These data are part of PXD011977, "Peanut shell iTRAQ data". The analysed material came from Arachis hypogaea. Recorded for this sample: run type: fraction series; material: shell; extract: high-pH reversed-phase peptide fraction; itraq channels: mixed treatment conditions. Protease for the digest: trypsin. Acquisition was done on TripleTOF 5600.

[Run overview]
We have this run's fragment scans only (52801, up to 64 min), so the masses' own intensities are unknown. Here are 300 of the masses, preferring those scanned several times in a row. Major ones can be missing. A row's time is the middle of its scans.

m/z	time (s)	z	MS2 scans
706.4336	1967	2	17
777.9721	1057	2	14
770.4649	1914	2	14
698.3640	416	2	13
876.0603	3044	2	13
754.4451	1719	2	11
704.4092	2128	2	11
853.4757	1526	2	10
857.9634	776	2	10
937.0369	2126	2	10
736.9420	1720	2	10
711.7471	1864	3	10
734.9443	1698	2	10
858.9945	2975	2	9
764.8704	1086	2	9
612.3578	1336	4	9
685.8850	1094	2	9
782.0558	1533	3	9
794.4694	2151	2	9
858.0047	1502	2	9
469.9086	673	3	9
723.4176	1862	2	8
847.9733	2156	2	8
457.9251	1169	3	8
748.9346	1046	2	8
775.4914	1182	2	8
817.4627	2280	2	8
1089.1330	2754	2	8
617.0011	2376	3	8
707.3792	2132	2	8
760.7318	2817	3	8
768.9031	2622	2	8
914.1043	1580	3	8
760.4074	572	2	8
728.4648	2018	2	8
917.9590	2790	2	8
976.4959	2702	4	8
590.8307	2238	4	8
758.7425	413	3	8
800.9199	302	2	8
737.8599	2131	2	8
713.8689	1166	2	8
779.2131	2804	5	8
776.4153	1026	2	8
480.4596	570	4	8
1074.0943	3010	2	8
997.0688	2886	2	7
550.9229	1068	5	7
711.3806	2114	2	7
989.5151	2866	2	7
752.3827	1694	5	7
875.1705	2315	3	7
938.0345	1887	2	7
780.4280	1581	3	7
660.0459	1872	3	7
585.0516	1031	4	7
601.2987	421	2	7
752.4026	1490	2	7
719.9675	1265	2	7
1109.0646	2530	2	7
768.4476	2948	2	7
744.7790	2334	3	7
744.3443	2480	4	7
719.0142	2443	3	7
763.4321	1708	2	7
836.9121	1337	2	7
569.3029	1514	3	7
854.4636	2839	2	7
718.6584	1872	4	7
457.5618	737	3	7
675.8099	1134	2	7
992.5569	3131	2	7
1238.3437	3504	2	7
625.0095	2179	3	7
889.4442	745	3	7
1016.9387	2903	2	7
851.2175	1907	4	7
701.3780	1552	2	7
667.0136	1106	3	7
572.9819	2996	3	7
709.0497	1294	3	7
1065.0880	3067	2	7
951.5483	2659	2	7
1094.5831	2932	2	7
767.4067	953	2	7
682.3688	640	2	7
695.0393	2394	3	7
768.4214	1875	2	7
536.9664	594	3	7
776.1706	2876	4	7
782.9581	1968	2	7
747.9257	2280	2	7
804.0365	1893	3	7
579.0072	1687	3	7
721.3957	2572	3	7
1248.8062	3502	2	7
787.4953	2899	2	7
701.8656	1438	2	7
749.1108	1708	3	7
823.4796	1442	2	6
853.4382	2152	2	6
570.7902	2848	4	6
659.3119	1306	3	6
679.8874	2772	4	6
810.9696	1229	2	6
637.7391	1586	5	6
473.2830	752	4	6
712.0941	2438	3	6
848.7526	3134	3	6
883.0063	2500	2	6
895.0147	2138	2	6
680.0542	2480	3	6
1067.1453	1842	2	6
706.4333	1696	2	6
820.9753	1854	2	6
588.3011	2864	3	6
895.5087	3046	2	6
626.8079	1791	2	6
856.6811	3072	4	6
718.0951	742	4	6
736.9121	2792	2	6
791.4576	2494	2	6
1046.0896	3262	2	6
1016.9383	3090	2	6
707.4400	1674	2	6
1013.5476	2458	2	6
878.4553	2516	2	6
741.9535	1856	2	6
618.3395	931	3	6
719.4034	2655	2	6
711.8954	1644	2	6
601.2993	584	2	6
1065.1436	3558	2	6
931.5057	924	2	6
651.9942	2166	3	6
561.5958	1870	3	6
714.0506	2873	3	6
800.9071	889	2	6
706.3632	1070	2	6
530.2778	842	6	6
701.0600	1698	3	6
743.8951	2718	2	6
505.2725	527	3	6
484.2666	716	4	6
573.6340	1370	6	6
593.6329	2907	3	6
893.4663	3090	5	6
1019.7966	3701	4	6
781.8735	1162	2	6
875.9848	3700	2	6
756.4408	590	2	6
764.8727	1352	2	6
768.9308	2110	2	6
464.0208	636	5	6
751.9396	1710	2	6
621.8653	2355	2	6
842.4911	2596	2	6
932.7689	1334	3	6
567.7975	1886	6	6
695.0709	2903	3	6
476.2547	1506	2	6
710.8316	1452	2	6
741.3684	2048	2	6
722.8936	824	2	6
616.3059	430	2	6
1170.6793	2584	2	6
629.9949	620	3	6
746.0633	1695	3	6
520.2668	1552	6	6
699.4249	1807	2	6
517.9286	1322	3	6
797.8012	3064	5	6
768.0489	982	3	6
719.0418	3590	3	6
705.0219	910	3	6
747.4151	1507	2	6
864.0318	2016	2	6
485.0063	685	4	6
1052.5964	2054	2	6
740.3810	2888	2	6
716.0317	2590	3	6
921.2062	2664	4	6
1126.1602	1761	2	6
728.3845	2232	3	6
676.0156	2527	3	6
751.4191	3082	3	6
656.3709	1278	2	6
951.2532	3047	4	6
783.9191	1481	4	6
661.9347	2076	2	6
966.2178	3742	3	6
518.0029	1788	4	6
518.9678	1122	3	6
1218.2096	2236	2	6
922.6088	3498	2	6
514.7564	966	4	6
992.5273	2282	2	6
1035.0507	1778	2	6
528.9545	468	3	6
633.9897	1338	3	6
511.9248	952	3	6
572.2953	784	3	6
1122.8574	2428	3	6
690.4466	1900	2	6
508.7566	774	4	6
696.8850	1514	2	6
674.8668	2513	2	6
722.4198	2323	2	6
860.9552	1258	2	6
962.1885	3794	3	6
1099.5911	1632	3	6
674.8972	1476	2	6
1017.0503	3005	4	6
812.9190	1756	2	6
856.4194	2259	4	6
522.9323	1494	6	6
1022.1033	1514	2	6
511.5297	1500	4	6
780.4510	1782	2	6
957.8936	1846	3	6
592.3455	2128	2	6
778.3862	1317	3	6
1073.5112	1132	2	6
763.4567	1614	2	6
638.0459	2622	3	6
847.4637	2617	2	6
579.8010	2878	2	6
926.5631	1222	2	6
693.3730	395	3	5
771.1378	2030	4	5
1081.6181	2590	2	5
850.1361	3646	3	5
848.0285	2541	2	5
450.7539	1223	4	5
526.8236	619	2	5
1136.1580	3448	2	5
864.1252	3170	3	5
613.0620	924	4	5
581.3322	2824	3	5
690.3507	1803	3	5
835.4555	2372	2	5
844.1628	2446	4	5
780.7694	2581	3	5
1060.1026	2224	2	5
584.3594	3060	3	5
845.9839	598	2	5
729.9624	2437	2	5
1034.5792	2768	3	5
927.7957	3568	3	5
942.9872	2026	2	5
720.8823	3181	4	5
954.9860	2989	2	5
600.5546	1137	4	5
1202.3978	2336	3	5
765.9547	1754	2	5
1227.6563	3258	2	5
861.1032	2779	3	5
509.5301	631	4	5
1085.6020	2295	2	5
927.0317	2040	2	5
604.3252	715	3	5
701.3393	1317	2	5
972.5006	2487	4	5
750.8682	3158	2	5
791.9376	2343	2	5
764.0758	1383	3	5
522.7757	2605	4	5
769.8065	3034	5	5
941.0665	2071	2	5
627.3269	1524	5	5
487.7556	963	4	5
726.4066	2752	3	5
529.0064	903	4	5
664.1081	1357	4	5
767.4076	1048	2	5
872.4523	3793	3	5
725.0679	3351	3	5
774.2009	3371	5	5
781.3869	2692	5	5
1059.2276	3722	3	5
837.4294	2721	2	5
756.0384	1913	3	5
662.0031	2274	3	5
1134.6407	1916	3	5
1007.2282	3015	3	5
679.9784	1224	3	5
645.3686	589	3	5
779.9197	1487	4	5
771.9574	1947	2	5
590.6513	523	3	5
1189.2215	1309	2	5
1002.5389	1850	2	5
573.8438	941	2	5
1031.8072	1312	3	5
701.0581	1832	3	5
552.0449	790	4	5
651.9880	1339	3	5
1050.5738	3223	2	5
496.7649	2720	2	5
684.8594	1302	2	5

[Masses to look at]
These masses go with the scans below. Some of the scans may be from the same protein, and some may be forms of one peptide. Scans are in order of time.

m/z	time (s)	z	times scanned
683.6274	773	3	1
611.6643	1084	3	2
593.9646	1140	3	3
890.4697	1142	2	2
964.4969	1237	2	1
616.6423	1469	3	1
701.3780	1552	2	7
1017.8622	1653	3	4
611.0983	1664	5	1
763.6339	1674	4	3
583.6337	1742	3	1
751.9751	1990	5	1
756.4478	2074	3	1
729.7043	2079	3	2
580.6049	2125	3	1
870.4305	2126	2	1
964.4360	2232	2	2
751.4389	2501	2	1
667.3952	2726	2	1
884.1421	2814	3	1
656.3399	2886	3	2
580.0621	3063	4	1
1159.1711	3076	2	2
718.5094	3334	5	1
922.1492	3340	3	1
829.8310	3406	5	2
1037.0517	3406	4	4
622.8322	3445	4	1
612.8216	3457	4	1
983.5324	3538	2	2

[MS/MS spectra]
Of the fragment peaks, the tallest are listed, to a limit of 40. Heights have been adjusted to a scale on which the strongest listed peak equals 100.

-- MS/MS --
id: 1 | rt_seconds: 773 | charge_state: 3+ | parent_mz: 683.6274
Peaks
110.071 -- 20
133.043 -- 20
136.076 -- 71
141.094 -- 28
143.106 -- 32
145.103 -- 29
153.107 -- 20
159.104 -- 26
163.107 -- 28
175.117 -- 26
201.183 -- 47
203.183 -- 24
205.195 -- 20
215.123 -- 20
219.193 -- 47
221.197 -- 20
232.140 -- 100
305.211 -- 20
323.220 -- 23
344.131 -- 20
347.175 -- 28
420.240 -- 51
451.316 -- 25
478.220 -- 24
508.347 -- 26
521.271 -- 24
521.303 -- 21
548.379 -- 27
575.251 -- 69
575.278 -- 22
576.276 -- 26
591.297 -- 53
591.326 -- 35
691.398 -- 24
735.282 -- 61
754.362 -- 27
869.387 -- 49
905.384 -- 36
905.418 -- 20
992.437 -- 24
Peaks accounted for: 133.043 (imm. C(cam)) | 136.076 (imm. Y) | 175.117 (y1) | 232.140 (y2) | 305.211 (intact tag) | 420.240 (b1) | 575.251 (y5) | 591.297 (b3) | 735.282 (y6) | 754.362 (b4) | 869.387 (b5) | 905.384 (y8) | 992.437 (y9)
Matches:
- (+304.21)-N(+0.98)GNYDTSSGLC(+57.02)PMDGR, probability 0.98
Source protein: DUF7705 domain-containing protein (Ahy_A06g027194, A0A445CMY6)

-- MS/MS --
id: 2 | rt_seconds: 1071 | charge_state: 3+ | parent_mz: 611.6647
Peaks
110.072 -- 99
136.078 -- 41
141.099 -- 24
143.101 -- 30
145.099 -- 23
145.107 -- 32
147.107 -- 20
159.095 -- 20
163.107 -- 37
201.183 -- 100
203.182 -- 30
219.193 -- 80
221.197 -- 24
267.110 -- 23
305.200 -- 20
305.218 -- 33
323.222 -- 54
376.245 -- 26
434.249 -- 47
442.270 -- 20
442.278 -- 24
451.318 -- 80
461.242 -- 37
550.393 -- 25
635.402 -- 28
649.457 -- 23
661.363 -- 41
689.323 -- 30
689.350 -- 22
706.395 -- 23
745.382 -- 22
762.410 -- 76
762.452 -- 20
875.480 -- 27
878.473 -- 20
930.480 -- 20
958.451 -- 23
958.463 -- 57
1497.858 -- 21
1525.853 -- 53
Peaks accounted for: 110.072 (imm. H) | 442.270 (b1) | 461.242 (y4) | 661.363 (y6) | 745.382 (y7-NH3) | 762.410 (y7) | 875.480 (y8) | 958.463 (b5)
Matches:
- (+304.21)-HSWNEITSIGQTR, probability 0.90
Source protein: Lysosomal Pro-X carboxypeptidase (Ahy_A01g003312, A0A445ESM2)

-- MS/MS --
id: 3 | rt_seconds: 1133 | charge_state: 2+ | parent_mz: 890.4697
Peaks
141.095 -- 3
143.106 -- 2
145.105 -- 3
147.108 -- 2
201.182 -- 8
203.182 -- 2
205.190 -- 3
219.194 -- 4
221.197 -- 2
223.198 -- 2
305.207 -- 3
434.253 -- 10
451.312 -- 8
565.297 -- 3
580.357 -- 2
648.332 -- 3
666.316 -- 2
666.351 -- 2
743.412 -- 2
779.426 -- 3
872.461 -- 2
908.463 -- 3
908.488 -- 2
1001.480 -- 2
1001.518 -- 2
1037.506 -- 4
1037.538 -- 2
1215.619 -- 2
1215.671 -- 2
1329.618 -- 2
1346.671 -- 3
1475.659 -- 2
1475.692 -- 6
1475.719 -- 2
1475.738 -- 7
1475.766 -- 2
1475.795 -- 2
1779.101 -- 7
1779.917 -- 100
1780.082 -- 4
Peaks accounted for: 434.253 (b1) | 451.312 (y1) | 565.297 (b2) | 580.357 (y2) | 648.332 (b3-H2O) | 666.351 (b3) | 743.412 (y3) | 779.426 (b4) | 872.461 (y4) | 908.463 (b5) | 1001.518 (y5) | 1037.506 (b6) | 1215.619 (y7) | 1329.618 (b8) | 1346.671 (y8) | 1779.917 (p)
Matches:
- (+304.21)-EMTLEEYEK(+304.21), probability 0.99
Source protein: Hyaluronan/mRNA-binding protein domain-containing protein (Ahy_B09g095376, A0A444XDN9)

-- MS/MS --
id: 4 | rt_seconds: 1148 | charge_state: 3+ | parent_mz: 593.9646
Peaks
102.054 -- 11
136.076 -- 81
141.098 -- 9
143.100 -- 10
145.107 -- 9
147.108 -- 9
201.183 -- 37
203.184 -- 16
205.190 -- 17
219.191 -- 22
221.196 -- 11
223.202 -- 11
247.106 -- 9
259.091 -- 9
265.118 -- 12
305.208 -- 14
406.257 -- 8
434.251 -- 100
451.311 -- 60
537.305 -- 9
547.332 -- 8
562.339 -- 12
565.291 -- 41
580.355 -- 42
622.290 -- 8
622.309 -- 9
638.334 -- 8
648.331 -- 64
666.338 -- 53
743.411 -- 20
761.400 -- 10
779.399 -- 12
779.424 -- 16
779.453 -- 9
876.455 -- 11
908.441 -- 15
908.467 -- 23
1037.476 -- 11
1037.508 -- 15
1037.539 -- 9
Same neutral mass as scan 3, at another charge and at about the same time. Recurring here: scan 3's b2, b3, b4, b5, b6, y1, y2 and y3.
Peaks accounted for: 102.054 (imm. E) | 136.076 (imm. Y) | 259.091 (int. EE) | 305.208 (intact tag) | 406.257 (a1) | 434.251 (b1) | 451.311 (y1) | 537.305 (a2) | 562.339 (y2-H2O) | 565.291 (b2) | 580.355 (y2) | 638.334 (a3) | 648.331 (b3-H2O) | 666.338 (b3) | 743.411 (y3) | 761.400 (b4-H2O) | 779.424 (b4) | 908.467 (b5) | 1037.508 (b6)
Matches:
- (+304.21)-EMTLEEYEK(+304.21), probability 0.99
Source protein: Hyaluronan/mRNA-binding protein domain-containing protein (Ahy_B09g095376, A0A444XDN9)

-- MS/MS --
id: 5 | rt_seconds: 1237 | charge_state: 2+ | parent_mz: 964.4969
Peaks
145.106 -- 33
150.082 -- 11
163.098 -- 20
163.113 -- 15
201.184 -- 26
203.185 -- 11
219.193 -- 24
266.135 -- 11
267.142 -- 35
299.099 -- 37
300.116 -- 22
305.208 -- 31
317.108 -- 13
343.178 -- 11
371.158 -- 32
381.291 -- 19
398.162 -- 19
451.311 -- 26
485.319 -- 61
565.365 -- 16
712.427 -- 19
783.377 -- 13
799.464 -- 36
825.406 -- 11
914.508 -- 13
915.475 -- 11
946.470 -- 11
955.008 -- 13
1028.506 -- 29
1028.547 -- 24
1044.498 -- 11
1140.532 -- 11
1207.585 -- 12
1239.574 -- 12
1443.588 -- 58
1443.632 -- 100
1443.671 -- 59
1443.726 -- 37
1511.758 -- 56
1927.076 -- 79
Peaks accounted for: no assignments
Matches: not identified

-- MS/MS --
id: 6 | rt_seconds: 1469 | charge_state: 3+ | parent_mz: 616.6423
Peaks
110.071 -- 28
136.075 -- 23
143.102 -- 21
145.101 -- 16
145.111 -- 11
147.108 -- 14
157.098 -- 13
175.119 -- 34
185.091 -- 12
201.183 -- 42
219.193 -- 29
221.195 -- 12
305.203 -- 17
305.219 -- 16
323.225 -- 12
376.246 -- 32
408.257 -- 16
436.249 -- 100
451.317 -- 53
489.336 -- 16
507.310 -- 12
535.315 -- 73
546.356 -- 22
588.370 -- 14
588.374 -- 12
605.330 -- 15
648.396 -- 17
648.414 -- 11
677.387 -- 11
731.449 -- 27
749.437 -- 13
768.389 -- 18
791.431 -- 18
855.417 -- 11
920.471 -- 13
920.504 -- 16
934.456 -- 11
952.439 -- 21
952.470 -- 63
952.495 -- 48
Peaks accounted for: 136.075 (imm. Y) | 157.098 (int. PS-CO) | 175.119 (y1) | 185.091 (int. PS) | 408.257 (a1) | 436.249 (b1) | 535.315 (b2) | 605.330 (y5) | 648.414 (b3) | 731.449 (b4-H2O) | 768.389 (y6) | 855.417 (y7) | 934.456 (y8-H2O) | 952.470 (y8)
Matches:
- (+304.21)-MVLTM(+15.99)PSYTSLER, probability 0.99
Source protein: Cysteine synthase (Ahy_B04g072149, A0A444ZMJ6)

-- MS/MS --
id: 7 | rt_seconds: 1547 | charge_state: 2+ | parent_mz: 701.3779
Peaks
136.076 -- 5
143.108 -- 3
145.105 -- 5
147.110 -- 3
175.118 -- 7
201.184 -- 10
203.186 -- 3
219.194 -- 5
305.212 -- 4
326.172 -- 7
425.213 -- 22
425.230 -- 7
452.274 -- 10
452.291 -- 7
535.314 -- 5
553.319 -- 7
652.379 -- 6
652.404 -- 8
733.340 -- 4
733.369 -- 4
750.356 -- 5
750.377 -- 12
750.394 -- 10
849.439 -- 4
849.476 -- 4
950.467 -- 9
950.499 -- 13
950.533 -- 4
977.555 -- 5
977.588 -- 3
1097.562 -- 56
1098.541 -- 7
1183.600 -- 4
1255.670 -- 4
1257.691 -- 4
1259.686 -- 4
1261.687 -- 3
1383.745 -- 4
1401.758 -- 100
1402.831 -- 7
Peaks accounted for: 136.076 (imm. Y) | 175.118 (y1) | 305.212 (intact tag) | 326.172 (int. PLD) | 425.213 (y3) | 425.230 (y7^2+) | 452.274 (b1) | 535.314 (b2-H2O) | 553.319 (b2) | 652.404 (b3) | 733.340 (y6-NH3) | 750.377 (y6) | 849.439 (y7) | 950.499 (y8) | 977.555 (b6) | 1401.758 (p)
Matches:
- (+304.21)-FTVPLDYSR, probability 0.99
Source protein: Uncharacterized protein (Ahy_B04g072242, A0A444ZMZ6)

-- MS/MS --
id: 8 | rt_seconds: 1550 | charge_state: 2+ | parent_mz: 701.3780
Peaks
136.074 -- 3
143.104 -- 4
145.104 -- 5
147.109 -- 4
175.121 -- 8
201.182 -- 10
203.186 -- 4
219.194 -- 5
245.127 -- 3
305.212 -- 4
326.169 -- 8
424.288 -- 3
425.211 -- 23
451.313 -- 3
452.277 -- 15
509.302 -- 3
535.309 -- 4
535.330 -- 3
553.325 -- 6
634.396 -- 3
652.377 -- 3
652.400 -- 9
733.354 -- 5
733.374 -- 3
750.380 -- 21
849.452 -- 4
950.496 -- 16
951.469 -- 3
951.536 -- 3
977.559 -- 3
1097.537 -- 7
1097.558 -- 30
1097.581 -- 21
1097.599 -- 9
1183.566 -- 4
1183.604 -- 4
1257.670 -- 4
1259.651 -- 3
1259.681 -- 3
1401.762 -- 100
Same precursor as scan 7 and at about the same time. Recurring here: that scan's b2, b3, b6, y1, y3, y6, y7 and y8.
Peaks accounted for: 136.074 (imm. Y) | 175.121 (y1) | 245.127 (y2-NH3) | 305.212 (intact tag) | 326.169 (int. PLD) | 424.288 (a1) | 425.211 (y3) | 452.277 (b1) | 535.309 (b2-H2O) | 553.325 (b2) | 634.396 (b3-H2O) | 652.400 (b3) | 733.354 (y6-NH3) | 750.380 (y6) | 849.452 (y7) | 950.496 (y8) | 977.559 (b6) | 1401.762 (p)
Matches:
- (+304.21)-FTVPLDYSR, probability 0.99
Source protein: Uncharacterized protein (Ahy_B04g072242, A0A444ZMZ6)

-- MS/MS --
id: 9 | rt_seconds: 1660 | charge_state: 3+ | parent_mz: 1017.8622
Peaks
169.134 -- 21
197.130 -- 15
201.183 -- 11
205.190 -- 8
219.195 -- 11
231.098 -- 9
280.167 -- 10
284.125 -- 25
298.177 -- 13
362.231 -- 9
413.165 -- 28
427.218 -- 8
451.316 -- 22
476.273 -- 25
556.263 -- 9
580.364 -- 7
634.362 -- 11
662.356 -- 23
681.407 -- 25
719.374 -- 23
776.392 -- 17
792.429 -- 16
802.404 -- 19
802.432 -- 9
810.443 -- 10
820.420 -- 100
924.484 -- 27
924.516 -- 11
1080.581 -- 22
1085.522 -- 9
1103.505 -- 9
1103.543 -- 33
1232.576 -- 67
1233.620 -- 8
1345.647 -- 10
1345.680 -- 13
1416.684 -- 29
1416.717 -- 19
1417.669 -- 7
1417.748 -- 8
Peaks accounted for: 169.134 (int. PV-CO) | 197.130 (int. PV) | 231.098 (int. TE) | 280.167 (int. PVT-H2O) | 284.125 (int. PAD) | 298.177 (int. PVT) | 362.231 (b1) | 413.165 (int. PADE) | 427.218 (int. PVTE) | 451.316 (y1) | 476.273 (b2) | 580.364 (y2) | 634.362 (a3) | 662.356 (b3) | 681.407 (y3) | 719.374 (b4) | 792.429 (y4-H2O) | 802.404 (b5-H2O) | 810.443 (y4) | 820.420 (b5) | 924.484 (y5) | 1080.581 (y7) | 1085.522 (b8-H2O) | 1103.543 (b8) | 1232.576 (b9) | 1345.647 (y22^2+) | 1345.680 (b10) | 1416.717 (b11)
Matches:
- (+304.21)-GNWGTPADEIAPVTEEGVNETEK(+304.21), probability 0.99
Source protein: Hyaluronan/mRNA-binding protein domain-containing protein (Ahy_B09g095376, A0A444XDN9)

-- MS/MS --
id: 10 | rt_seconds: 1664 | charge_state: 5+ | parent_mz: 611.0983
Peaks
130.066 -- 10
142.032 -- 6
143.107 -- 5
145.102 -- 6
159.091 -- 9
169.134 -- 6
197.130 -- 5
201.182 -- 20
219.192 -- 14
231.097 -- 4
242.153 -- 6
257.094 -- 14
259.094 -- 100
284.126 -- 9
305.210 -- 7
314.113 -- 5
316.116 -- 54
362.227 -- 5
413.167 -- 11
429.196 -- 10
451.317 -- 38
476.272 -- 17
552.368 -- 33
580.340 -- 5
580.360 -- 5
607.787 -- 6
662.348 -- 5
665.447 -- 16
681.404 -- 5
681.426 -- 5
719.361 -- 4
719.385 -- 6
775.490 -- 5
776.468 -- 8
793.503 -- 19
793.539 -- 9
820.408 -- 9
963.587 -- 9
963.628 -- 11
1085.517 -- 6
Same neutral mass as scan 9, at another charge and at about the same time. Shared peaks include that scan's b1, b2, b3, b4, b5, y1, y2 and y3.
Peaks accounted for: 159.091 (imm. W) | 305.210 (intact tag) | 362.227 (b1) | 451.317 (y1) | 476.272 (b2) | 580.360 (y2) | 662.348 (b3) | 681.404 (y3) | 719.385 (b4) | 820.408 (b5) | 1085.517 (b8-H2O)
Matches:
- (+304.21)-GNWGTPADEIAPVTEEGVNETEK(+304.21), probability 0.90
Source protein: Hyaluronan/mRNA-binding protein domain-containing protein (Ahy_B09g095376, A0A444XDN9)

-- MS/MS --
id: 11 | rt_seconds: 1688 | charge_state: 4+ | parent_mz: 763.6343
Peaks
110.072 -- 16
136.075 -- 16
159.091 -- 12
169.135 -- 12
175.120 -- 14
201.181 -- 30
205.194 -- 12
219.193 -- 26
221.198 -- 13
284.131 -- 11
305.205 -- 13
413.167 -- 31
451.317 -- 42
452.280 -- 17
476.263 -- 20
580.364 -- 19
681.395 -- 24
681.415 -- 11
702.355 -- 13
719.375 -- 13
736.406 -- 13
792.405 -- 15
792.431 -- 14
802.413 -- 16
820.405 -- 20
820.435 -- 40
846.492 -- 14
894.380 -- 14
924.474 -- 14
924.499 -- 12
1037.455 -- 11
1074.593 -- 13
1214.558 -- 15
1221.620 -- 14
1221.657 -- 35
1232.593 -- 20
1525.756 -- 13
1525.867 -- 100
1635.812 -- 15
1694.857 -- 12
Same neutral mass as scan 10, at another charge and at about the same time. Shared peaks include scan 10's b4, y1, y2 and y3.
Peaks accounted for: 159.091 (imm. W) | 413.167 (int. PADE) | 451.317 (y1) | 580.364 (y2) | 681.415 (y3) | 702.355 (b4-NH3) | 719.375 (b4) | 792.431 (y4-H2O) | 802.413 (b5-H2O) | 820.435 (b5) | 924.499 (y5) | 1214.558 (b9-H2O) | 1232.593 (b9) | 1635.812 (y12)
Matches:
- (+304.21)-GNWGTPADEIAPVTEEGVNETEK(+304.21), probability 0.90
Source protein: Hyaluronan/mRNA-binding protein domain-containing protein (Ahy_B09g095376, A0A444XDN9)

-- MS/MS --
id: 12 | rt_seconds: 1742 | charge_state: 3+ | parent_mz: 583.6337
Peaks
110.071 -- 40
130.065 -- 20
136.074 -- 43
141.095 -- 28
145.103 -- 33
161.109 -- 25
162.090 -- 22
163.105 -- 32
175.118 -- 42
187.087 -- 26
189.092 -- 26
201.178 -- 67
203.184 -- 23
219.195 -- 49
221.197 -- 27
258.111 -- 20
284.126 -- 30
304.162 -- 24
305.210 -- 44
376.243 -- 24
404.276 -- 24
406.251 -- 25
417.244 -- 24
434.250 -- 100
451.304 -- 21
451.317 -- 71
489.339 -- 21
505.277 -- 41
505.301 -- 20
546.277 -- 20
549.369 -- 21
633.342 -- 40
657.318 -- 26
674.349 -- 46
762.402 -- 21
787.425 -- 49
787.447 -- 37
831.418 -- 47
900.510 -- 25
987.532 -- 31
Peaks accounted for: 175.118 (y1) | 304.162 (y2) | 305.210 (intact tag) | 417.244 (y3) | 434.250 (b1) | 505.301 (b2) | 633.342 (b3) | 657.318 (y5-NH3) | 674.349 (y5) | 762.402 (b4) | 787.425 (y6) | 831.418 (b5-H2O) | 900.510 (y7) | 987.532 (y8)
Matches:
- (+304.21)-EAQESILQEIER, probability 0.99
Source protein: alpha-amylase (Ahy_B03g062616, A0A444ZUQ8)

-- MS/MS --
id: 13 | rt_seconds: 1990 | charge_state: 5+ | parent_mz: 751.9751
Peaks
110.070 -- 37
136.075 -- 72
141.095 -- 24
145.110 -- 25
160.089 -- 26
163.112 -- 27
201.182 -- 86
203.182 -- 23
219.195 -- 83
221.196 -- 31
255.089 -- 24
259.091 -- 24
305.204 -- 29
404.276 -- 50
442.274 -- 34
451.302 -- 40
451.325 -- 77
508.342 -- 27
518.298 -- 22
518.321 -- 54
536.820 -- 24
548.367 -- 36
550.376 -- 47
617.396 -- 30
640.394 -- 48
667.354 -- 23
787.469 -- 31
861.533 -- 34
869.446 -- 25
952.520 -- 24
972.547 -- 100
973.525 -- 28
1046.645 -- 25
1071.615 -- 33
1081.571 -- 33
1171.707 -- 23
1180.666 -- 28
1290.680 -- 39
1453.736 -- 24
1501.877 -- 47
Peaks accounted for: 110.070 (imm. H) | 136.075 (imm. Y) | 404.276 (b1) | 451.325 (y1) | 508.342 (y2) | 518.321 (b2) | 617.396 (b3) | 1046.645 (y7) | 1290.680 (y9) | 1453.736 (y10)
Matches:
- (+304.21)-VNVTNNDGNFFHYSVAFAYEDGRPVEGK(+304.21) picked at isotope +1, probability 0.35
- (+304.21)-VNVTNN(+0.98)DGNFFHYSVAFAYEDGRPVEGK(+304.21), probability 0.20
- (+304.21)-VNVTN(+0.98)NDGNFFHYSVAFAYEDGRPVEGK(+304.21), probability 0.15
- (+304.21)-VNVTNNDGN(+0.98)FFHYSVAFAYEDGRPVEGK(+304.21), probability 0.15
The 1 Da shift has two readings: isotope or deamidation.
Source protein: Protein argonaute (Ahy_A04g021608, A0A445DKV8), if the peptide is right

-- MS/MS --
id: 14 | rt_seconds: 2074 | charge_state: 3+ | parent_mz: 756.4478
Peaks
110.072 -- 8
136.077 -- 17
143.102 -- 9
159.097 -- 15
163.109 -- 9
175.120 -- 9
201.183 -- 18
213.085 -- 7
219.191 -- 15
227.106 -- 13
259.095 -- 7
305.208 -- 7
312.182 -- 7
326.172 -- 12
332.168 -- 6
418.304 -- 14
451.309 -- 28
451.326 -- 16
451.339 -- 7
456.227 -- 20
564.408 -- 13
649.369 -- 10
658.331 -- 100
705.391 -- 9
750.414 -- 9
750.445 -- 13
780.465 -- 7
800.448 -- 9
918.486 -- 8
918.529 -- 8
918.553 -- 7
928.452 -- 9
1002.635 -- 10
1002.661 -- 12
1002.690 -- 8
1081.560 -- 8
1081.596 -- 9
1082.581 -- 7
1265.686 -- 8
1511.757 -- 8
Peaks accounted for: 136.077 (imm. Y) | 451.326 (y1) | 564.408 (y2) | 750.445 (b5) | 918.529 (b7) | 1002.661 (y6) | 1081.596 (b8)
Matches:
- (+304.21)-STVGTPAYIAPEVLLK(+304.21), probability 0.90
Source protein: non-specific serine/threonine protein kinase (Ahy_B10g102966, A0A444X2Z7)

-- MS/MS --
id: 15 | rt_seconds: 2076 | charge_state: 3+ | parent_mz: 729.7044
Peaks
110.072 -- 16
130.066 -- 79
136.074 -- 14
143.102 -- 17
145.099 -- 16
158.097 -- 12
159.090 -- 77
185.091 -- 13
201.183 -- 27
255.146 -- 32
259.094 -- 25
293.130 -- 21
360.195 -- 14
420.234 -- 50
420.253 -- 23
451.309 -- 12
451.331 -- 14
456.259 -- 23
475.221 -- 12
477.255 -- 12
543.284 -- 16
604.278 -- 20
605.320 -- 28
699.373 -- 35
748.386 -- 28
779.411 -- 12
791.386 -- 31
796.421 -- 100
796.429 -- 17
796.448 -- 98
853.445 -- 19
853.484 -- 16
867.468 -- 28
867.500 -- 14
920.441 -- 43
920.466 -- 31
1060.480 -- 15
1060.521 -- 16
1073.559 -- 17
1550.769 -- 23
Peaks accounted for: 159.090 (imm. W) | 255.146 (y2-NH3) | 420.234 (b1) | 456.259 (y4) | 477.255 (b2) | 543.284 (y5) | 605.320 (b3) | 699.373 (y7) | 779.411 (y8-NH3) | 791.386 (b4) | 796.429 (y8) | 867.468 (y9) | 920.441 (b5)
Matches:
- (+304.21)-N(+0.98)GQWEWTLAPGVSPSPR, probability 0.99
Source protein: Serine/threonine-protein phosphatase (Ahy_A02g006024, A0A445E8Z0)

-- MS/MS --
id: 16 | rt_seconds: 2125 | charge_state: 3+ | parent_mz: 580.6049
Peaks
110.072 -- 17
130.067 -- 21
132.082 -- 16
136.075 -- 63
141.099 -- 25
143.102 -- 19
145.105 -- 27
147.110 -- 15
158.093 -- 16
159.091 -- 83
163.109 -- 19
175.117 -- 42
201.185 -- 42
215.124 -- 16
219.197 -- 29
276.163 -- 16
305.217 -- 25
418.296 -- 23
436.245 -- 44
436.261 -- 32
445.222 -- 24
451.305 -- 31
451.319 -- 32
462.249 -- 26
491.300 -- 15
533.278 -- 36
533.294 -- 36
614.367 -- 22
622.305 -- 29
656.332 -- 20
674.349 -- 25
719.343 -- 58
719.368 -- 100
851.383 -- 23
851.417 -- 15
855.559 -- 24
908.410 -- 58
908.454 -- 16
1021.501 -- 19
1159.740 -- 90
Peaks accounted for: 158.093 (y1-NH3) | 159.091 (imm. W) | 175.117 (y1) | 276.163 (y2) | 436.261 (b1) | 445.222 (y3-NH3) | 462.249 (y3) | 533.278 (y4) | 622.305 (b3) | 719.343 (b4-NH3) | 719.368 (y5) | 851.383 (b5) | 908.410 (b6) | 1021.501 (b7)
Matches:
- (+304.21)-MGENDGIWAWTR, probability 0.99
Source protein: Serine/threonine-protein phosphatase (Ahy_A02g006024, A0A445E8Z0)

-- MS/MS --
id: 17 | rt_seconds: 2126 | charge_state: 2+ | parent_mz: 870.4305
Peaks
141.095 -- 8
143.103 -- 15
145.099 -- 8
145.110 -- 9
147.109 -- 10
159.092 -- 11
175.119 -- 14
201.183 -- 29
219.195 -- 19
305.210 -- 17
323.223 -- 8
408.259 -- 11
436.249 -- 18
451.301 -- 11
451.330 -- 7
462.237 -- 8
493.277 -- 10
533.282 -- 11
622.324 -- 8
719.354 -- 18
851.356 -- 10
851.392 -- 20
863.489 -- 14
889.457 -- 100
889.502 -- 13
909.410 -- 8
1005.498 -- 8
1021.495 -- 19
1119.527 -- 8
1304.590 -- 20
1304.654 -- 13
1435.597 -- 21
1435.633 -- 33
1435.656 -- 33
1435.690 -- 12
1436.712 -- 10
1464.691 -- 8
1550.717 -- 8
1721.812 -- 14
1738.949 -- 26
The same neutral mass as scan 16, in a different charge state and at about the same time. Recurring here: that scan's b5, b7, y1, y3, y4 and y5.
Peaks accounted for: 159.092 (imm. W) | 175.119 (y1) | 408.259 (a1) | 436.249 (b1) | 462.237 (y3) | 493.277 (b2) | 533.282 (y4) | 622.324 (b3) | 719.354 (y5) | 851.392 (b5) | 889.457 (y7) | 1021.495 (b7) | 1304.590 (y11) | 1464.691 (b10)
Matches:
- (+304.21)-MGENDGIWAWTR, probability 0.99
Source protein: Serine/threonine-protein phosphatase (Ahy_A02g006024, A0A445E8Z0)

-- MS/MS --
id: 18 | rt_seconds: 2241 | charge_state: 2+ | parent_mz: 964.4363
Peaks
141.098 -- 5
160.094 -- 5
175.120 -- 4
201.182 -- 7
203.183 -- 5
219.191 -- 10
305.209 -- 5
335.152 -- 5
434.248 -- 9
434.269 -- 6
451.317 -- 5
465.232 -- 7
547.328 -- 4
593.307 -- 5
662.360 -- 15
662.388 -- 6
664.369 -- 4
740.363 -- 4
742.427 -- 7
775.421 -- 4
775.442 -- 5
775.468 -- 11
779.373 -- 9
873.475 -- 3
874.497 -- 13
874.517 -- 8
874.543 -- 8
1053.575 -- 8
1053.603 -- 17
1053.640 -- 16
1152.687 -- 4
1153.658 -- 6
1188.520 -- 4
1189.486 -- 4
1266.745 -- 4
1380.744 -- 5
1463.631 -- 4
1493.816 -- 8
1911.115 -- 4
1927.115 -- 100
Peaks accounted for: 175.120 (y1) | 335.152 (y2) | 593.307 (b2) | 740.363 (b3) | 1463.631 (y11)
Matches:
- (+304.21)-C(+57.02)QFYMDMLAEC(+57.02)R, probability 0.90
Source protein: CHCH domain-containing protein (Ahy_B10g101192, A0A444WYV8)

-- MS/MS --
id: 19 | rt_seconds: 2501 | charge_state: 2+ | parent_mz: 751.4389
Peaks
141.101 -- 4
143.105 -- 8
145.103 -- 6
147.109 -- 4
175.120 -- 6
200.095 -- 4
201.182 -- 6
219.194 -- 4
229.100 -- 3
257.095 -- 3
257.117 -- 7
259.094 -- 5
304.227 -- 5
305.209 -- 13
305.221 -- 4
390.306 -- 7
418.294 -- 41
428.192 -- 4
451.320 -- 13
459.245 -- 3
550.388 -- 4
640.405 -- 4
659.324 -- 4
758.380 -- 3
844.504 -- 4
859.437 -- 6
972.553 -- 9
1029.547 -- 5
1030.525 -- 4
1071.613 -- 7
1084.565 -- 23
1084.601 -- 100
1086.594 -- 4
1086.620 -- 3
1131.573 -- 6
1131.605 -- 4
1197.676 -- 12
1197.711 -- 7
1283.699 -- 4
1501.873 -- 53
Peaks accounted for: 175.120 (y1) | 390.306 (a1) | 418.294 (b1) | 1084.601 (y10) | 1197.676 (b9-NH3) | 1501.873 (p)
Matches:
- (+304.21)-IPMQAIANALR, probability 0.60
Source protein: Protein argonaute (Ahy_A04g021608, A0A445DKV8), if the peptide is right

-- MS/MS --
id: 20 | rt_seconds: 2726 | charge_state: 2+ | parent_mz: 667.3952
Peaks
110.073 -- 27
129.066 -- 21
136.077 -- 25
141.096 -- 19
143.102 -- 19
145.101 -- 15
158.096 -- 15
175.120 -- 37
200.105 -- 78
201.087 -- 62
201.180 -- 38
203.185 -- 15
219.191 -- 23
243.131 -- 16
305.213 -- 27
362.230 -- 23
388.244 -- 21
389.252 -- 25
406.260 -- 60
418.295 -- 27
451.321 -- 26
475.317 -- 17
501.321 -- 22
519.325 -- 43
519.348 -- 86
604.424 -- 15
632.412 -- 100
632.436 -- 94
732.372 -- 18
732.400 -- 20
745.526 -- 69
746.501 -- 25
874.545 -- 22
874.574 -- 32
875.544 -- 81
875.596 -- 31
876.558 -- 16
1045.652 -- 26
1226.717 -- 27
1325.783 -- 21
Peaks accounted for: no assignments
Matches: not identified

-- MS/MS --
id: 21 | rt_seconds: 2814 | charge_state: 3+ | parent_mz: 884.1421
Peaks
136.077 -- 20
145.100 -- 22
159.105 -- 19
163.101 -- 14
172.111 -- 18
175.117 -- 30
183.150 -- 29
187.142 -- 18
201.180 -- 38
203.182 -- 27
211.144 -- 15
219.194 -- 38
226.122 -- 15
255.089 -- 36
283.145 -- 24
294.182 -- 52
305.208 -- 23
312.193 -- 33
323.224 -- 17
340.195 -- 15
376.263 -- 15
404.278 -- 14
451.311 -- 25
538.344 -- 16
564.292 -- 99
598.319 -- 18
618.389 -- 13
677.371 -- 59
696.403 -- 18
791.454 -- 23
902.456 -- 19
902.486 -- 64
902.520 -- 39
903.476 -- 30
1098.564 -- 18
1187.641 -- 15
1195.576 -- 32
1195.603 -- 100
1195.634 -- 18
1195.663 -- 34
Peaks accounted for: 175.117 (y1) | 294.182 (int. PIT-H2O) | 312.193 (int. PIT) | 564.292 (b3) | 598.319 (y10^2+) | 677.371 (b4) | 902.486 (b6) | 1098.564 (y9) | 1195.603 (y10) | 1195.663 (b9-H2O)
Matches:
- (+304.21)-SGDLPQPITLEPGQEFTFTIR, probability 0.90
Source protein: Pyruvate kinase (DS421_19g676130, A0A6B9VHT6)

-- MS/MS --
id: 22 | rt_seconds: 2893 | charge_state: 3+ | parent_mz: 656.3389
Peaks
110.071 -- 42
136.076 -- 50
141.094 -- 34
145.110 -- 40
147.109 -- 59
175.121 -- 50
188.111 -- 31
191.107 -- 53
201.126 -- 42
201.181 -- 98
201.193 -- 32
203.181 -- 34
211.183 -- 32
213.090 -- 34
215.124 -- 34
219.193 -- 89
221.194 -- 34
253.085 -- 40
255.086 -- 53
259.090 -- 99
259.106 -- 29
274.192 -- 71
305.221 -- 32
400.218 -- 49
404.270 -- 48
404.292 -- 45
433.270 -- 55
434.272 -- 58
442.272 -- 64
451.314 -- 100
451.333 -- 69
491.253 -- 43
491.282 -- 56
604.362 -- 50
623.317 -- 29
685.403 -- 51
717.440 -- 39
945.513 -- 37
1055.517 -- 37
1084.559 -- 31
Peaks accounted for: 110.071 (imm. H) | 175.121 (y1) | 274.192 (y2) | 400.218 (b4^2+) | 442.272 (b1) | 623.317 (y5) | 1055.517 (y9) | 1084.559 (b7)
Matches:
- (+304.21)-HLEDLGDFLFSDVR, probability 0.99
Source protein: MACPF domain-containing protein (Ahy_B03g061803, A0A444ZS42)

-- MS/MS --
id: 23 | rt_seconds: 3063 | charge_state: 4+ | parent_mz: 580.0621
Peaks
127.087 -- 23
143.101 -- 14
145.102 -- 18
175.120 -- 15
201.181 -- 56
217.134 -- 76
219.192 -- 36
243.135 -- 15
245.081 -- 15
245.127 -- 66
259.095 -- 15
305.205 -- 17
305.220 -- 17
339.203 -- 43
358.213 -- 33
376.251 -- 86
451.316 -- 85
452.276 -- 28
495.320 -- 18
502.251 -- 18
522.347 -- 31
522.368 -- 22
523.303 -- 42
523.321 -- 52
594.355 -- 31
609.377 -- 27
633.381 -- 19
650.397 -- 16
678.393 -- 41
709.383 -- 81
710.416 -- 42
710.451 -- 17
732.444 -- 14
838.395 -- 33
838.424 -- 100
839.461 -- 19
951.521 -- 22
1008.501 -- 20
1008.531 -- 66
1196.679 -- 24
Peaks accounted for: 217.134 (int. PF-CO) | 243.135 (int. EL) | 245.127 (int. PF) | 358.213 (int. IPF) | 376.251 (b1) | 451.316 (y1) | 495.320 (a2) | 522.347 (y2) | 523.321 (b2) | 594.355 (b3) | 609.377 (y3) | 709.383 (b4) | 838.424 (b5) | 839.461 (y5) | 951.521 (b6) | 1008.531 (b7) | 1196.679 (y8)
Matches:
- (+304.21)-AFADELGIPFLETSAK(+304.21), probability 0.99
Source protein: Ras-related protein (Ahy_A04g021264, A0A445DJU2)

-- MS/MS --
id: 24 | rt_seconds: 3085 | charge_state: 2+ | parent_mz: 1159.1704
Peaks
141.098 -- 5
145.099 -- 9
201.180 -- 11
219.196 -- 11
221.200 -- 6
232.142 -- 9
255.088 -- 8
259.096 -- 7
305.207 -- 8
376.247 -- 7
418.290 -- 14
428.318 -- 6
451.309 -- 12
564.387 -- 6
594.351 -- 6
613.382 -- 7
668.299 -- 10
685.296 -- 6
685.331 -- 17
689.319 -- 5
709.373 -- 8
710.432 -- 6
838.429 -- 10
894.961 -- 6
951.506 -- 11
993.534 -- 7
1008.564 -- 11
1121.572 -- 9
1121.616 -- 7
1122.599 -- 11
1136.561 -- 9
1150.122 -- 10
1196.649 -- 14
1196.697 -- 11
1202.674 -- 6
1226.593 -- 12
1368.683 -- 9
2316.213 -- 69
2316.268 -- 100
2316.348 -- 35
The same neutral mass as scan 23, in a different charge state and at about the same time. Shared peaks include scan 23's b1, b3, b4, b5, b6, y1 and y8.
Peaks accounted for: 376.247 (b1) | 451.309 (y1) | 594.351 (b3) | 709.373 (b4) | 710.432 (y4) | 838.429 (b5) | 951.506 (b6) | 1121.616 (b8) | 1150.122 (p-H2O^2+) | 1196.697 (y8)
Matches:
- (+304.21)-AFADELGIPFLETSAK(+304.21), probability 0.99
Source protein: Ras-related protein (Ahy_A04g021264, A0A445DJU2)

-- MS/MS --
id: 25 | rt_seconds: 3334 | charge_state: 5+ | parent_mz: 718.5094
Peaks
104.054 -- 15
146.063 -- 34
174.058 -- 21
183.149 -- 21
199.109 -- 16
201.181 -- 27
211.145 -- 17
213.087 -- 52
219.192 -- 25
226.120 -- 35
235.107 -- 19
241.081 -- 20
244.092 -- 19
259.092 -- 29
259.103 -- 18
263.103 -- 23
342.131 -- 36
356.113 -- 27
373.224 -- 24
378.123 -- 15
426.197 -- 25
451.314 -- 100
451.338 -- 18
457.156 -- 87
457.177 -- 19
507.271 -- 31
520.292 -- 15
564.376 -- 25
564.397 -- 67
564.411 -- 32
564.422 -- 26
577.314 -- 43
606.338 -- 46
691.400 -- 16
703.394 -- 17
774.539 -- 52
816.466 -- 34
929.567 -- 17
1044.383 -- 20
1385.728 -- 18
Peaks accounted for: 104.054 (imm. M) | 146.063 (a1) | 174.058 (b1) | 342.131 (int. PDE) | 426.197 (int. PQAE) | 451.314 (y1) | 457.156 (int. PDED) | 564.397 (y2) | 774.539 (y4)
Matches:
- (+42.01)-MEEDFDMPQAEEMNEDFDLPDEDPILK(+304.21), probability 0.60
Source protein: peptidylprolyl isomerase (Ahy_A04g019835, A0A445DGU8), if the peptide is right

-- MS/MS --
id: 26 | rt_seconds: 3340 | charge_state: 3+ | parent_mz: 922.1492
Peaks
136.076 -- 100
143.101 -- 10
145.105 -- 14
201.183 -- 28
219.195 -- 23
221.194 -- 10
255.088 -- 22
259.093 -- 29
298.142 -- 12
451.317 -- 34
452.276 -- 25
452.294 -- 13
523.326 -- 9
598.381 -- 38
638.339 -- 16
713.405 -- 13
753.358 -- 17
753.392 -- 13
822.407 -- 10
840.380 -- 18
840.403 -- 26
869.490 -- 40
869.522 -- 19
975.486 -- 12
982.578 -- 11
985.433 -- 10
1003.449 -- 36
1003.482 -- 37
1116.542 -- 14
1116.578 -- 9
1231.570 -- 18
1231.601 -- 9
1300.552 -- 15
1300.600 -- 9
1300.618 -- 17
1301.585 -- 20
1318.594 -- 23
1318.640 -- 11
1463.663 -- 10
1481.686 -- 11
Peaks accounted for: 136.076 (imm. Y) | 451.317 (y1) | 452.276 (b1) | 523.326 (b2) | 598.381 (y2) | 638.339 (b3) | 713.405 (y3) | 753.358 (b4) | 840.403 (b5) | 869.490 (y5) | 982.578 (y6) | 985.433 (b6-H2O) | 1003.449 (b6) | 1116.542 (b7) | 1231.570 (b8) | 1300.600 (b9-H2O) | 1318.594 (b9) | 1463.663 (b10-H2O) | 1481.686 (b10)
Matches:
- (+304.21)-FADDSYIDSYISTIGVDFK(+304.21), probability 0.95
Source protein: Ras-related protein (Ahy_A04g021264, A0A445DJU2)

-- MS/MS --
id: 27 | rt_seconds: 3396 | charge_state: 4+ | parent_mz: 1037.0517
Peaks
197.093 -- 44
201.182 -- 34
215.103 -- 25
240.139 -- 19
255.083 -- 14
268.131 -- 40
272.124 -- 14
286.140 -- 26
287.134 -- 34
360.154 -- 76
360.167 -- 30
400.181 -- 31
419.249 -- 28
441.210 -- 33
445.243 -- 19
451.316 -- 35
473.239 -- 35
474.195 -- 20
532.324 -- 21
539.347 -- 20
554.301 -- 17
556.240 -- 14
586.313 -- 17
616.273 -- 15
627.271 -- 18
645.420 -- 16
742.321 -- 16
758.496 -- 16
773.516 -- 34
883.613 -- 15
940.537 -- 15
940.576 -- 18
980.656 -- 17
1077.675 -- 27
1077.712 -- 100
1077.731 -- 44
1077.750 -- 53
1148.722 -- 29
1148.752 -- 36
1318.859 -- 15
Peaks accounted for: 197.093 (b2-H2O) | 215.103 (b2) | 268.131 (b3-H2O) | 272.124 (int. AAE) | 286.140 (b3) | 287.134 (int. TAN) | 360.154 (int. PFD) | 400.181 (b4) | 441.210 (int. PSQQ) | 451.316 (y1) | 473.239 (int. PFDL) | 474.195 (int. NPFD) | 627.271 (b6-NH3) | 883.613 (y2) | 980.656 (y3) | 1077.731 (y4) | 1148.752 (y5) | 1318.859 (y7)
Matches:
- (+42.01)-ATANPFDLLGDDAEDPSQQLAAAEAMAAAVAPPK(+304.21)K(+304.21), probability 0.90
Source protein: Hyaluronan/mRNA-binding protein domain-containing protein (Ahy_B09g095376, A0A444XDN9)

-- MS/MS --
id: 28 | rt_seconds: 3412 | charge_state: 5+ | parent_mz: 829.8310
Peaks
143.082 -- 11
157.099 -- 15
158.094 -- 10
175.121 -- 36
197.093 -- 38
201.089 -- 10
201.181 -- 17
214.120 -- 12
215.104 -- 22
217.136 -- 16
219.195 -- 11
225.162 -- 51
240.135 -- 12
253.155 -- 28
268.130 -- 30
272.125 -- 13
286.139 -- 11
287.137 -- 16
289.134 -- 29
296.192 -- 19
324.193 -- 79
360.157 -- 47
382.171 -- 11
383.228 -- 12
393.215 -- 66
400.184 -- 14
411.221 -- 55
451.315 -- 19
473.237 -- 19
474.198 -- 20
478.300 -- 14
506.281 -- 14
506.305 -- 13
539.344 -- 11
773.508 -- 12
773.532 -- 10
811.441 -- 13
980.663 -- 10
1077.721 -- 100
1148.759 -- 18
The same neutral mass as scan 27, in a different charge state and at about the same time. Recurring here: scan 27's b2, b3, b4, y1, y3, y4 and y5.
Peaks accounted for: 197.093 (b2-H2O) | 214.120 (int. AAA) | 215.104 (b2) | 268.130 (b3-H2O) | 272.125 (int. AAE) | 286.139 (b3) | 287.137 (int. TAN) | 360.157 (int. PFD) | 382.171 (b4-H2O) | 400.184 (b4) | 451.315 (y1) | 473.237 (int. PFDL) | 474.198 (int. NPFD) | 980.663 (y3) | 1077.721 (y4) | 1148.759 (y5)
Matches:
- (+42.01)-ATANPFDLLGDDAEDPSQQLAAAEAMAAAVAPPK(+304.21)K(+304.21), probability 0.60
Source protein: Hyaluronan/mRNA-binding protein domain-containing protein (Ahy_B09g095376, A0A444XDN9), if the peptide is right

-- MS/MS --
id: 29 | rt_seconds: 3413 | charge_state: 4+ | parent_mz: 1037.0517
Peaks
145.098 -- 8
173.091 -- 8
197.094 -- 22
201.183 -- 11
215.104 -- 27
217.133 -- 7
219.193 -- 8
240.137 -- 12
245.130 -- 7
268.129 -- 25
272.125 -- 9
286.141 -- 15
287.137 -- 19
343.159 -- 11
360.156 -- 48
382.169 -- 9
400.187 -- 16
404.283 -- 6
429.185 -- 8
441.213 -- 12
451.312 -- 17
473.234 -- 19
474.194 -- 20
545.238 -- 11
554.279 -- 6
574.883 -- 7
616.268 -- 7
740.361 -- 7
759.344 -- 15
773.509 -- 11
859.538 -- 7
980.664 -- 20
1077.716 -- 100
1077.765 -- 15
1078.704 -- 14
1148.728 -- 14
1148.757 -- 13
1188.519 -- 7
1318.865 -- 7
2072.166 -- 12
The same precursor as scan 27 and at about the same time. Recurring here: scan 27's b2, b3, b4, y1, y3, y4, y5 and y7.
Peaks accounted for: 145.098 (int. TA-CO) | 173.091 (int. TA) | 197.094 (b2-H2O) | 215.104 (b2) | 217.133 (int. PF-CO) | 245.130 (int. PF) | 268.129 (b3-H2O) | 272.125 (int. AAE) | 286.141 (b3) | 287.137 (int. TAN) | 343.159 (int. AAAE) | 360.156 (int. PFD) | 382.169 (b4-H2O) | 400.187 (b4) | 451.312 (y1) | 474.194 (int. NPFD) | 574.883 (y5^2+) | 759.344 (b7) | 980.664 (y3) | 1077.716 (y4) | 1148.757 (y5) | 1318.865 (y7)
Matches:
- (+42.01)-ATANPFDLLGDDAEDPSQQLAAAEAMAAAVAPPK(+304.21)K(+304.21), probability 0.90
Source protein: Hyaluronan/mRNA-binding protein domain-containing protein (Ahy_B09g095376, A0A444XDN9)

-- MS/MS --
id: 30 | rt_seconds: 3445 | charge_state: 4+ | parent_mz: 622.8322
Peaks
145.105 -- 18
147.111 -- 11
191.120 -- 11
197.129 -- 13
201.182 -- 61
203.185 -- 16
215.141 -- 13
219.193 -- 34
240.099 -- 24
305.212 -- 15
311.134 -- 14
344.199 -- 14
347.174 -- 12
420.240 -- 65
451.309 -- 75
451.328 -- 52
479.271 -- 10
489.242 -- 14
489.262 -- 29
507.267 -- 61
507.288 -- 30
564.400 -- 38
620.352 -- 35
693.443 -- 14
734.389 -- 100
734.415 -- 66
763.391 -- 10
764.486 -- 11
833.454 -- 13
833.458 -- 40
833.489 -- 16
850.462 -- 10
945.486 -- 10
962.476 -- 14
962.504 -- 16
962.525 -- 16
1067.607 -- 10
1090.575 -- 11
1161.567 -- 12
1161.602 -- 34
Peaks accounted for: 305.212 (intact tag) | 420.240 (b1) | 451.309 (y1) | 479.271 (a2) | 489.262 (b2-H2O) | 507.267 (b2) | 564.400 (y2) | 620.352 (b3) | 693.443 (y3) | 734.389 (b4) | 764.486 (y4) | 833.458 (b5) | 945.486 (b6-NH3) | 962.504 (b6) | 1067.607 (y7) | 1090.575 (b7) | 1161.602 (b8)
Matches:
- (+304.21)-DSINVEQAFLTMAAEIK(+304.21), probability 0.99
Source protein: Ras-related protein (Ahy_A04g021264, A0A445DJU2)

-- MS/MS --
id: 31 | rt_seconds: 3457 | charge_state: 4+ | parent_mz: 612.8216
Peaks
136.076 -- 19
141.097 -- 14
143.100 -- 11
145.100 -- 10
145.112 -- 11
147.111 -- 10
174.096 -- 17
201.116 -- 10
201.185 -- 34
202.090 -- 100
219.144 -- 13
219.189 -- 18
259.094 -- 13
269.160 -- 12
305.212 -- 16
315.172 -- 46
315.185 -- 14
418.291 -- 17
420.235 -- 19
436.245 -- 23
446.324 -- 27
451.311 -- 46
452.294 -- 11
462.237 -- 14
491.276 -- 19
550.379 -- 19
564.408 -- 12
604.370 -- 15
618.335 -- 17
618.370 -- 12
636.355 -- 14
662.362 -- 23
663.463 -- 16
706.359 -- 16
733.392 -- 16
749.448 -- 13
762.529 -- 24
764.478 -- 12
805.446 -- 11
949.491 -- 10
Peaks accounted for: 305.212 (intact tag) | 420.235 (b1) | 451.311 (y1) | 491.276 (b2) | 564.408 (y2) | 706.359 (b4) | 764.478 (y4) | 805.446 (b5)
Matches:
- (+304.21)-N(+0.98)ATNVEQAFMAMAAEIK(+304.21), probability 0.85
Source protein: a variant or close relative of Ras-related protein (Ahy_A04g021264, A0A445DJU2)

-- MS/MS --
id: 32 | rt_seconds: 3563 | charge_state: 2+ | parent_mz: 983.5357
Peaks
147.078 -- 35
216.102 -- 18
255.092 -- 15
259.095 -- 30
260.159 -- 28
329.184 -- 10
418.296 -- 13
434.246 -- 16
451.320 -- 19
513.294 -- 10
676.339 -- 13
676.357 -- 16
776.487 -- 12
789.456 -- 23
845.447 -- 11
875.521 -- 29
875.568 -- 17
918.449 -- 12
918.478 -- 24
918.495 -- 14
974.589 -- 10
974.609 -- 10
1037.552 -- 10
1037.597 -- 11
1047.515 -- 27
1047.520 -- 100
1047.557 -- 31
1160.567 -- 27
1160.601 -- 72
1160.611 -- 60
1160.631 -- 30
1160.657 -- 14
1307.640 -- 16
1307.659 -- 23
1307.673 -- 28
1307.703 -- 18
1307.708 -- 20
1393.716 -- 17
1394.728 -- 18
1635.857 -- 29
Peaks accounted for: 147.078 (y1) | 260.159 (y2) | 329.184 (int. SQI) | 676.357 (b3) | 789.456 (b4) | 918.478 (b5) | 1047.520 (b6) | 1160.567 (y10-NH3) | 1160.611 (b7) | 1307.673 (b8) | 1394.728 (b9) | 1635.857 (b11)
Matches:
- (+304.21)-ENQLEELFSQIALQ, probability 0.99
Source protein: Protein N-terminal glutamine amidohydrolase (Ahy_B02g060282, A0A445AI76)

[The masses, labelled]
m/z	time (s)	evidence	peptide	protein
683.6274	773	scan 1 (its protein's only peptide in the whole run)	(+304.21)-N(+0.98)GNYDTSSGLC(+57.02)PMDGR	DUF7705 domain-containing protein (A0A445CMY6) (rests on one peptide)
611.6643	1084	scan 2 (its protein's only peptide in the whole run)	(+304.21)-HSWNEITSIGQTR	Lysosomal Pro-X carboxypeptidase (A0A445ESM2) (rests on one peptide)
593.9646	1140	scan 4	(+304.21)-EMTLEEYEK(+304.21)	Hyaluronan/mRNA-binding protein domain-containing protein (A0A444XDN9)
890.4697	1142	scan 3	(+304.21)-EMTLEEYEK(+304.21)	Hyaluronan/mRNA-binding protein domain-containing protein (A0A444XDN9)
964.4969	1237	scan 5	unknown	-
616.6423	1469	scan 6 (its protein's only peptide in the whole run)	(+304.21)-MVLTM(+15.99)PSYTSLER	Cysteine synthase (A0A444ZMJ6) (rests on one peptide)
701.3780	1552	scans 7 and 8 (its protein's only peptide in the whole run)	(+304.21)-FTVPLDYSR	Uncharacterized protein (A0A444ZMZ6) (rests on one peptide)
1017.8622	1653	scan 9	(+304.21)-GNWGTPADEIAPVTEEGVNETEK(+304.21)	Hyaluronan/mRNA-binding protein domain-containing protein (A0A444XDN9)
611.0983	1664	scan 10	(+304.21)-GNWGTPADEIAPVTEEGVNETEK(+304.21)	Hyaluronan/mRNA-binding protein domain-containing protein (A0A444XDN9)
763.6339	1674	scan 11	(+304.21)-GNWGTPADEIAPVTEEGVNETEK(+304.21)	Hyaluronan/mRNA-binding protein domain-containing protein (A0A444XDN9)
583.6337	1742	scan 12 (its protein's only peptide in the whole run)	(+304.21)-EAQESILQEIER	alpha-amylase (A0A444ZUQ8) (rests on one peptide)
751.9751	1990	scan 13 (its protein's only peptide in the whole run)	(+304.21)-VNVTNNDGNFFHYSVAFAYEDGRPVEGK(+304.21) picked at isotope +1 (only a guess)	Protein argonaute (A0A445DKV8), if the peptide is right (rests on one peptide)
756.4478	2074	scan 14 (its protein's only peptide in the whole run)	(+304.21)-STVGTPAYIAPEVLLK(+304.21)	non-specific serine/threonine protein kinase (A0A444X2Z7) (rests on one peptide)
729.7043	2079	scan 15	(+304.21)-N(+0.98)GQWEWTLAPGVSPSPR	Serine/threonine-protein phosphatase (A0A445E8Z0)
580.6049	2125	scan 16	(+304.21)-MGENDGIWAWTR	Serine/threonine-protein phosphatase (A0A445E8Z0)
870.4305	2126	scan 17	(+304.21)-MGENDGIWAWTR	Serine/threonine-protein phosphatase (A0A445E8Z0)
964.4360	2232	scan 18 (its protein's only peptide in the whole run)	(+304.21)-C(+57.02)QFYMDMLAEC(+57.02)R	CHCH domain-containing protein (A0A444WYV8) (rests on one peptide)
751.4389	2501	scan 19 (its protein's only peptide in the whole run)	(+304.21)-IPMQAIANALR (uncertain)	Protein argonaute (A0A445DKV8), if the peptide is right (rests on one peptide)
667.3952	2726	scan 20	unknown	-
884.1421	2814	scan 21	(+304.21)-SGDLPQPITLEPGQEFTFTIR	Pyruvate kinase (A0A6B9VHT6)
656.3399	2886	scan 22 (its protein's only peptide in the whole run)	(+304.21)-HLEDLGDFLFSDVR	MACPF domain-containing protein (A0A444ZS42) (rests on one peptide)
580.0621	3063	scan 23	(+304.21)-AFADELGIPFLETSAK(+304.21)	Ras-related protein (A0A445DJU2)
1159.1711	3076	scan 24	(+304.21)-AFADELGIPFLETSAK(+304.21)	Ras-related protein (A0A445DJU2)
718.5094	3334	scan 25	(+42.01)-MEEDFDMPQAEEMNEDFDLPDEDPILK(+304.21) (uncertain)	peptidylprolyl isomerase (A0A445DGU8), if the peptide is right
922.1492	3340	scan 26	(+304.21)-FADDSYIDSYISTIGVDFK(+304.21)	Ras-related protein (A0A445DJU2)
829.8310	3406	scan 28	(+42.01)-ATANPFDLLGDDAEDPSQQLAAAEAMAAAVAPPK(+304.21)K(+304.21) (uncertain)	Hyaluronan/mRNA-binding protein domain-containing protein (A0A444XDN9), if the peptide is right
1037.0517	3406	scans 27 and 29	(+42.01)-ATANPFDLLGDDAEDPSQQLAAAEAMAAAVAPPK(+304.21)K(+304.21)	Hyaluronan/mRNA-binding protein domain-containing protein (A0A444XDN9)
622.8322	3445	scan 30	(+304.21)-DSINVEQAFLTMAAEIK(+304.21)	Ras-related protein (A0A445DJU2)
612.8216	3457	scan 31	(+304.21)-N(+0.98)ATNVEQAFMAMAAEIK(+304.21)	a variant or close relative of Ras-related protein (A0A445DJU2)
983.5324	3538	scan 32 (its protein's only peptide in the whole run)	(+304.21)-ENQLEELFSQIALQ	Protein N-terminal glutamine amidohydrolase (A0A445AI76) (rests on one peptide)

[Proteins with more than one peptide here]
- Scans 3, 4, 9, 10, 11, 27 and 29: 3 peptides of Hyaluronan/mRNA-binding protein domain-containing protein (Ahy_B09g095376, A0A444XDN9). These scans cover residues 2-36, 182-204 and 238-246 of its 365 residues. Scan 28 may belong here too.
- Scans 15, 16 and 17: 2 peptides of Serine/threonine-protein phosphatase (Ahy_A02g006024, A0A445E8Z0). These scans cover residues 242-258 and 675-686 of its 886 residues.
- Scans 23, 24, 26, 30 and 31: 4 peptides of Ras-related protein (Ahy_A04g021264, A0A445DJU2) or of its close relatives.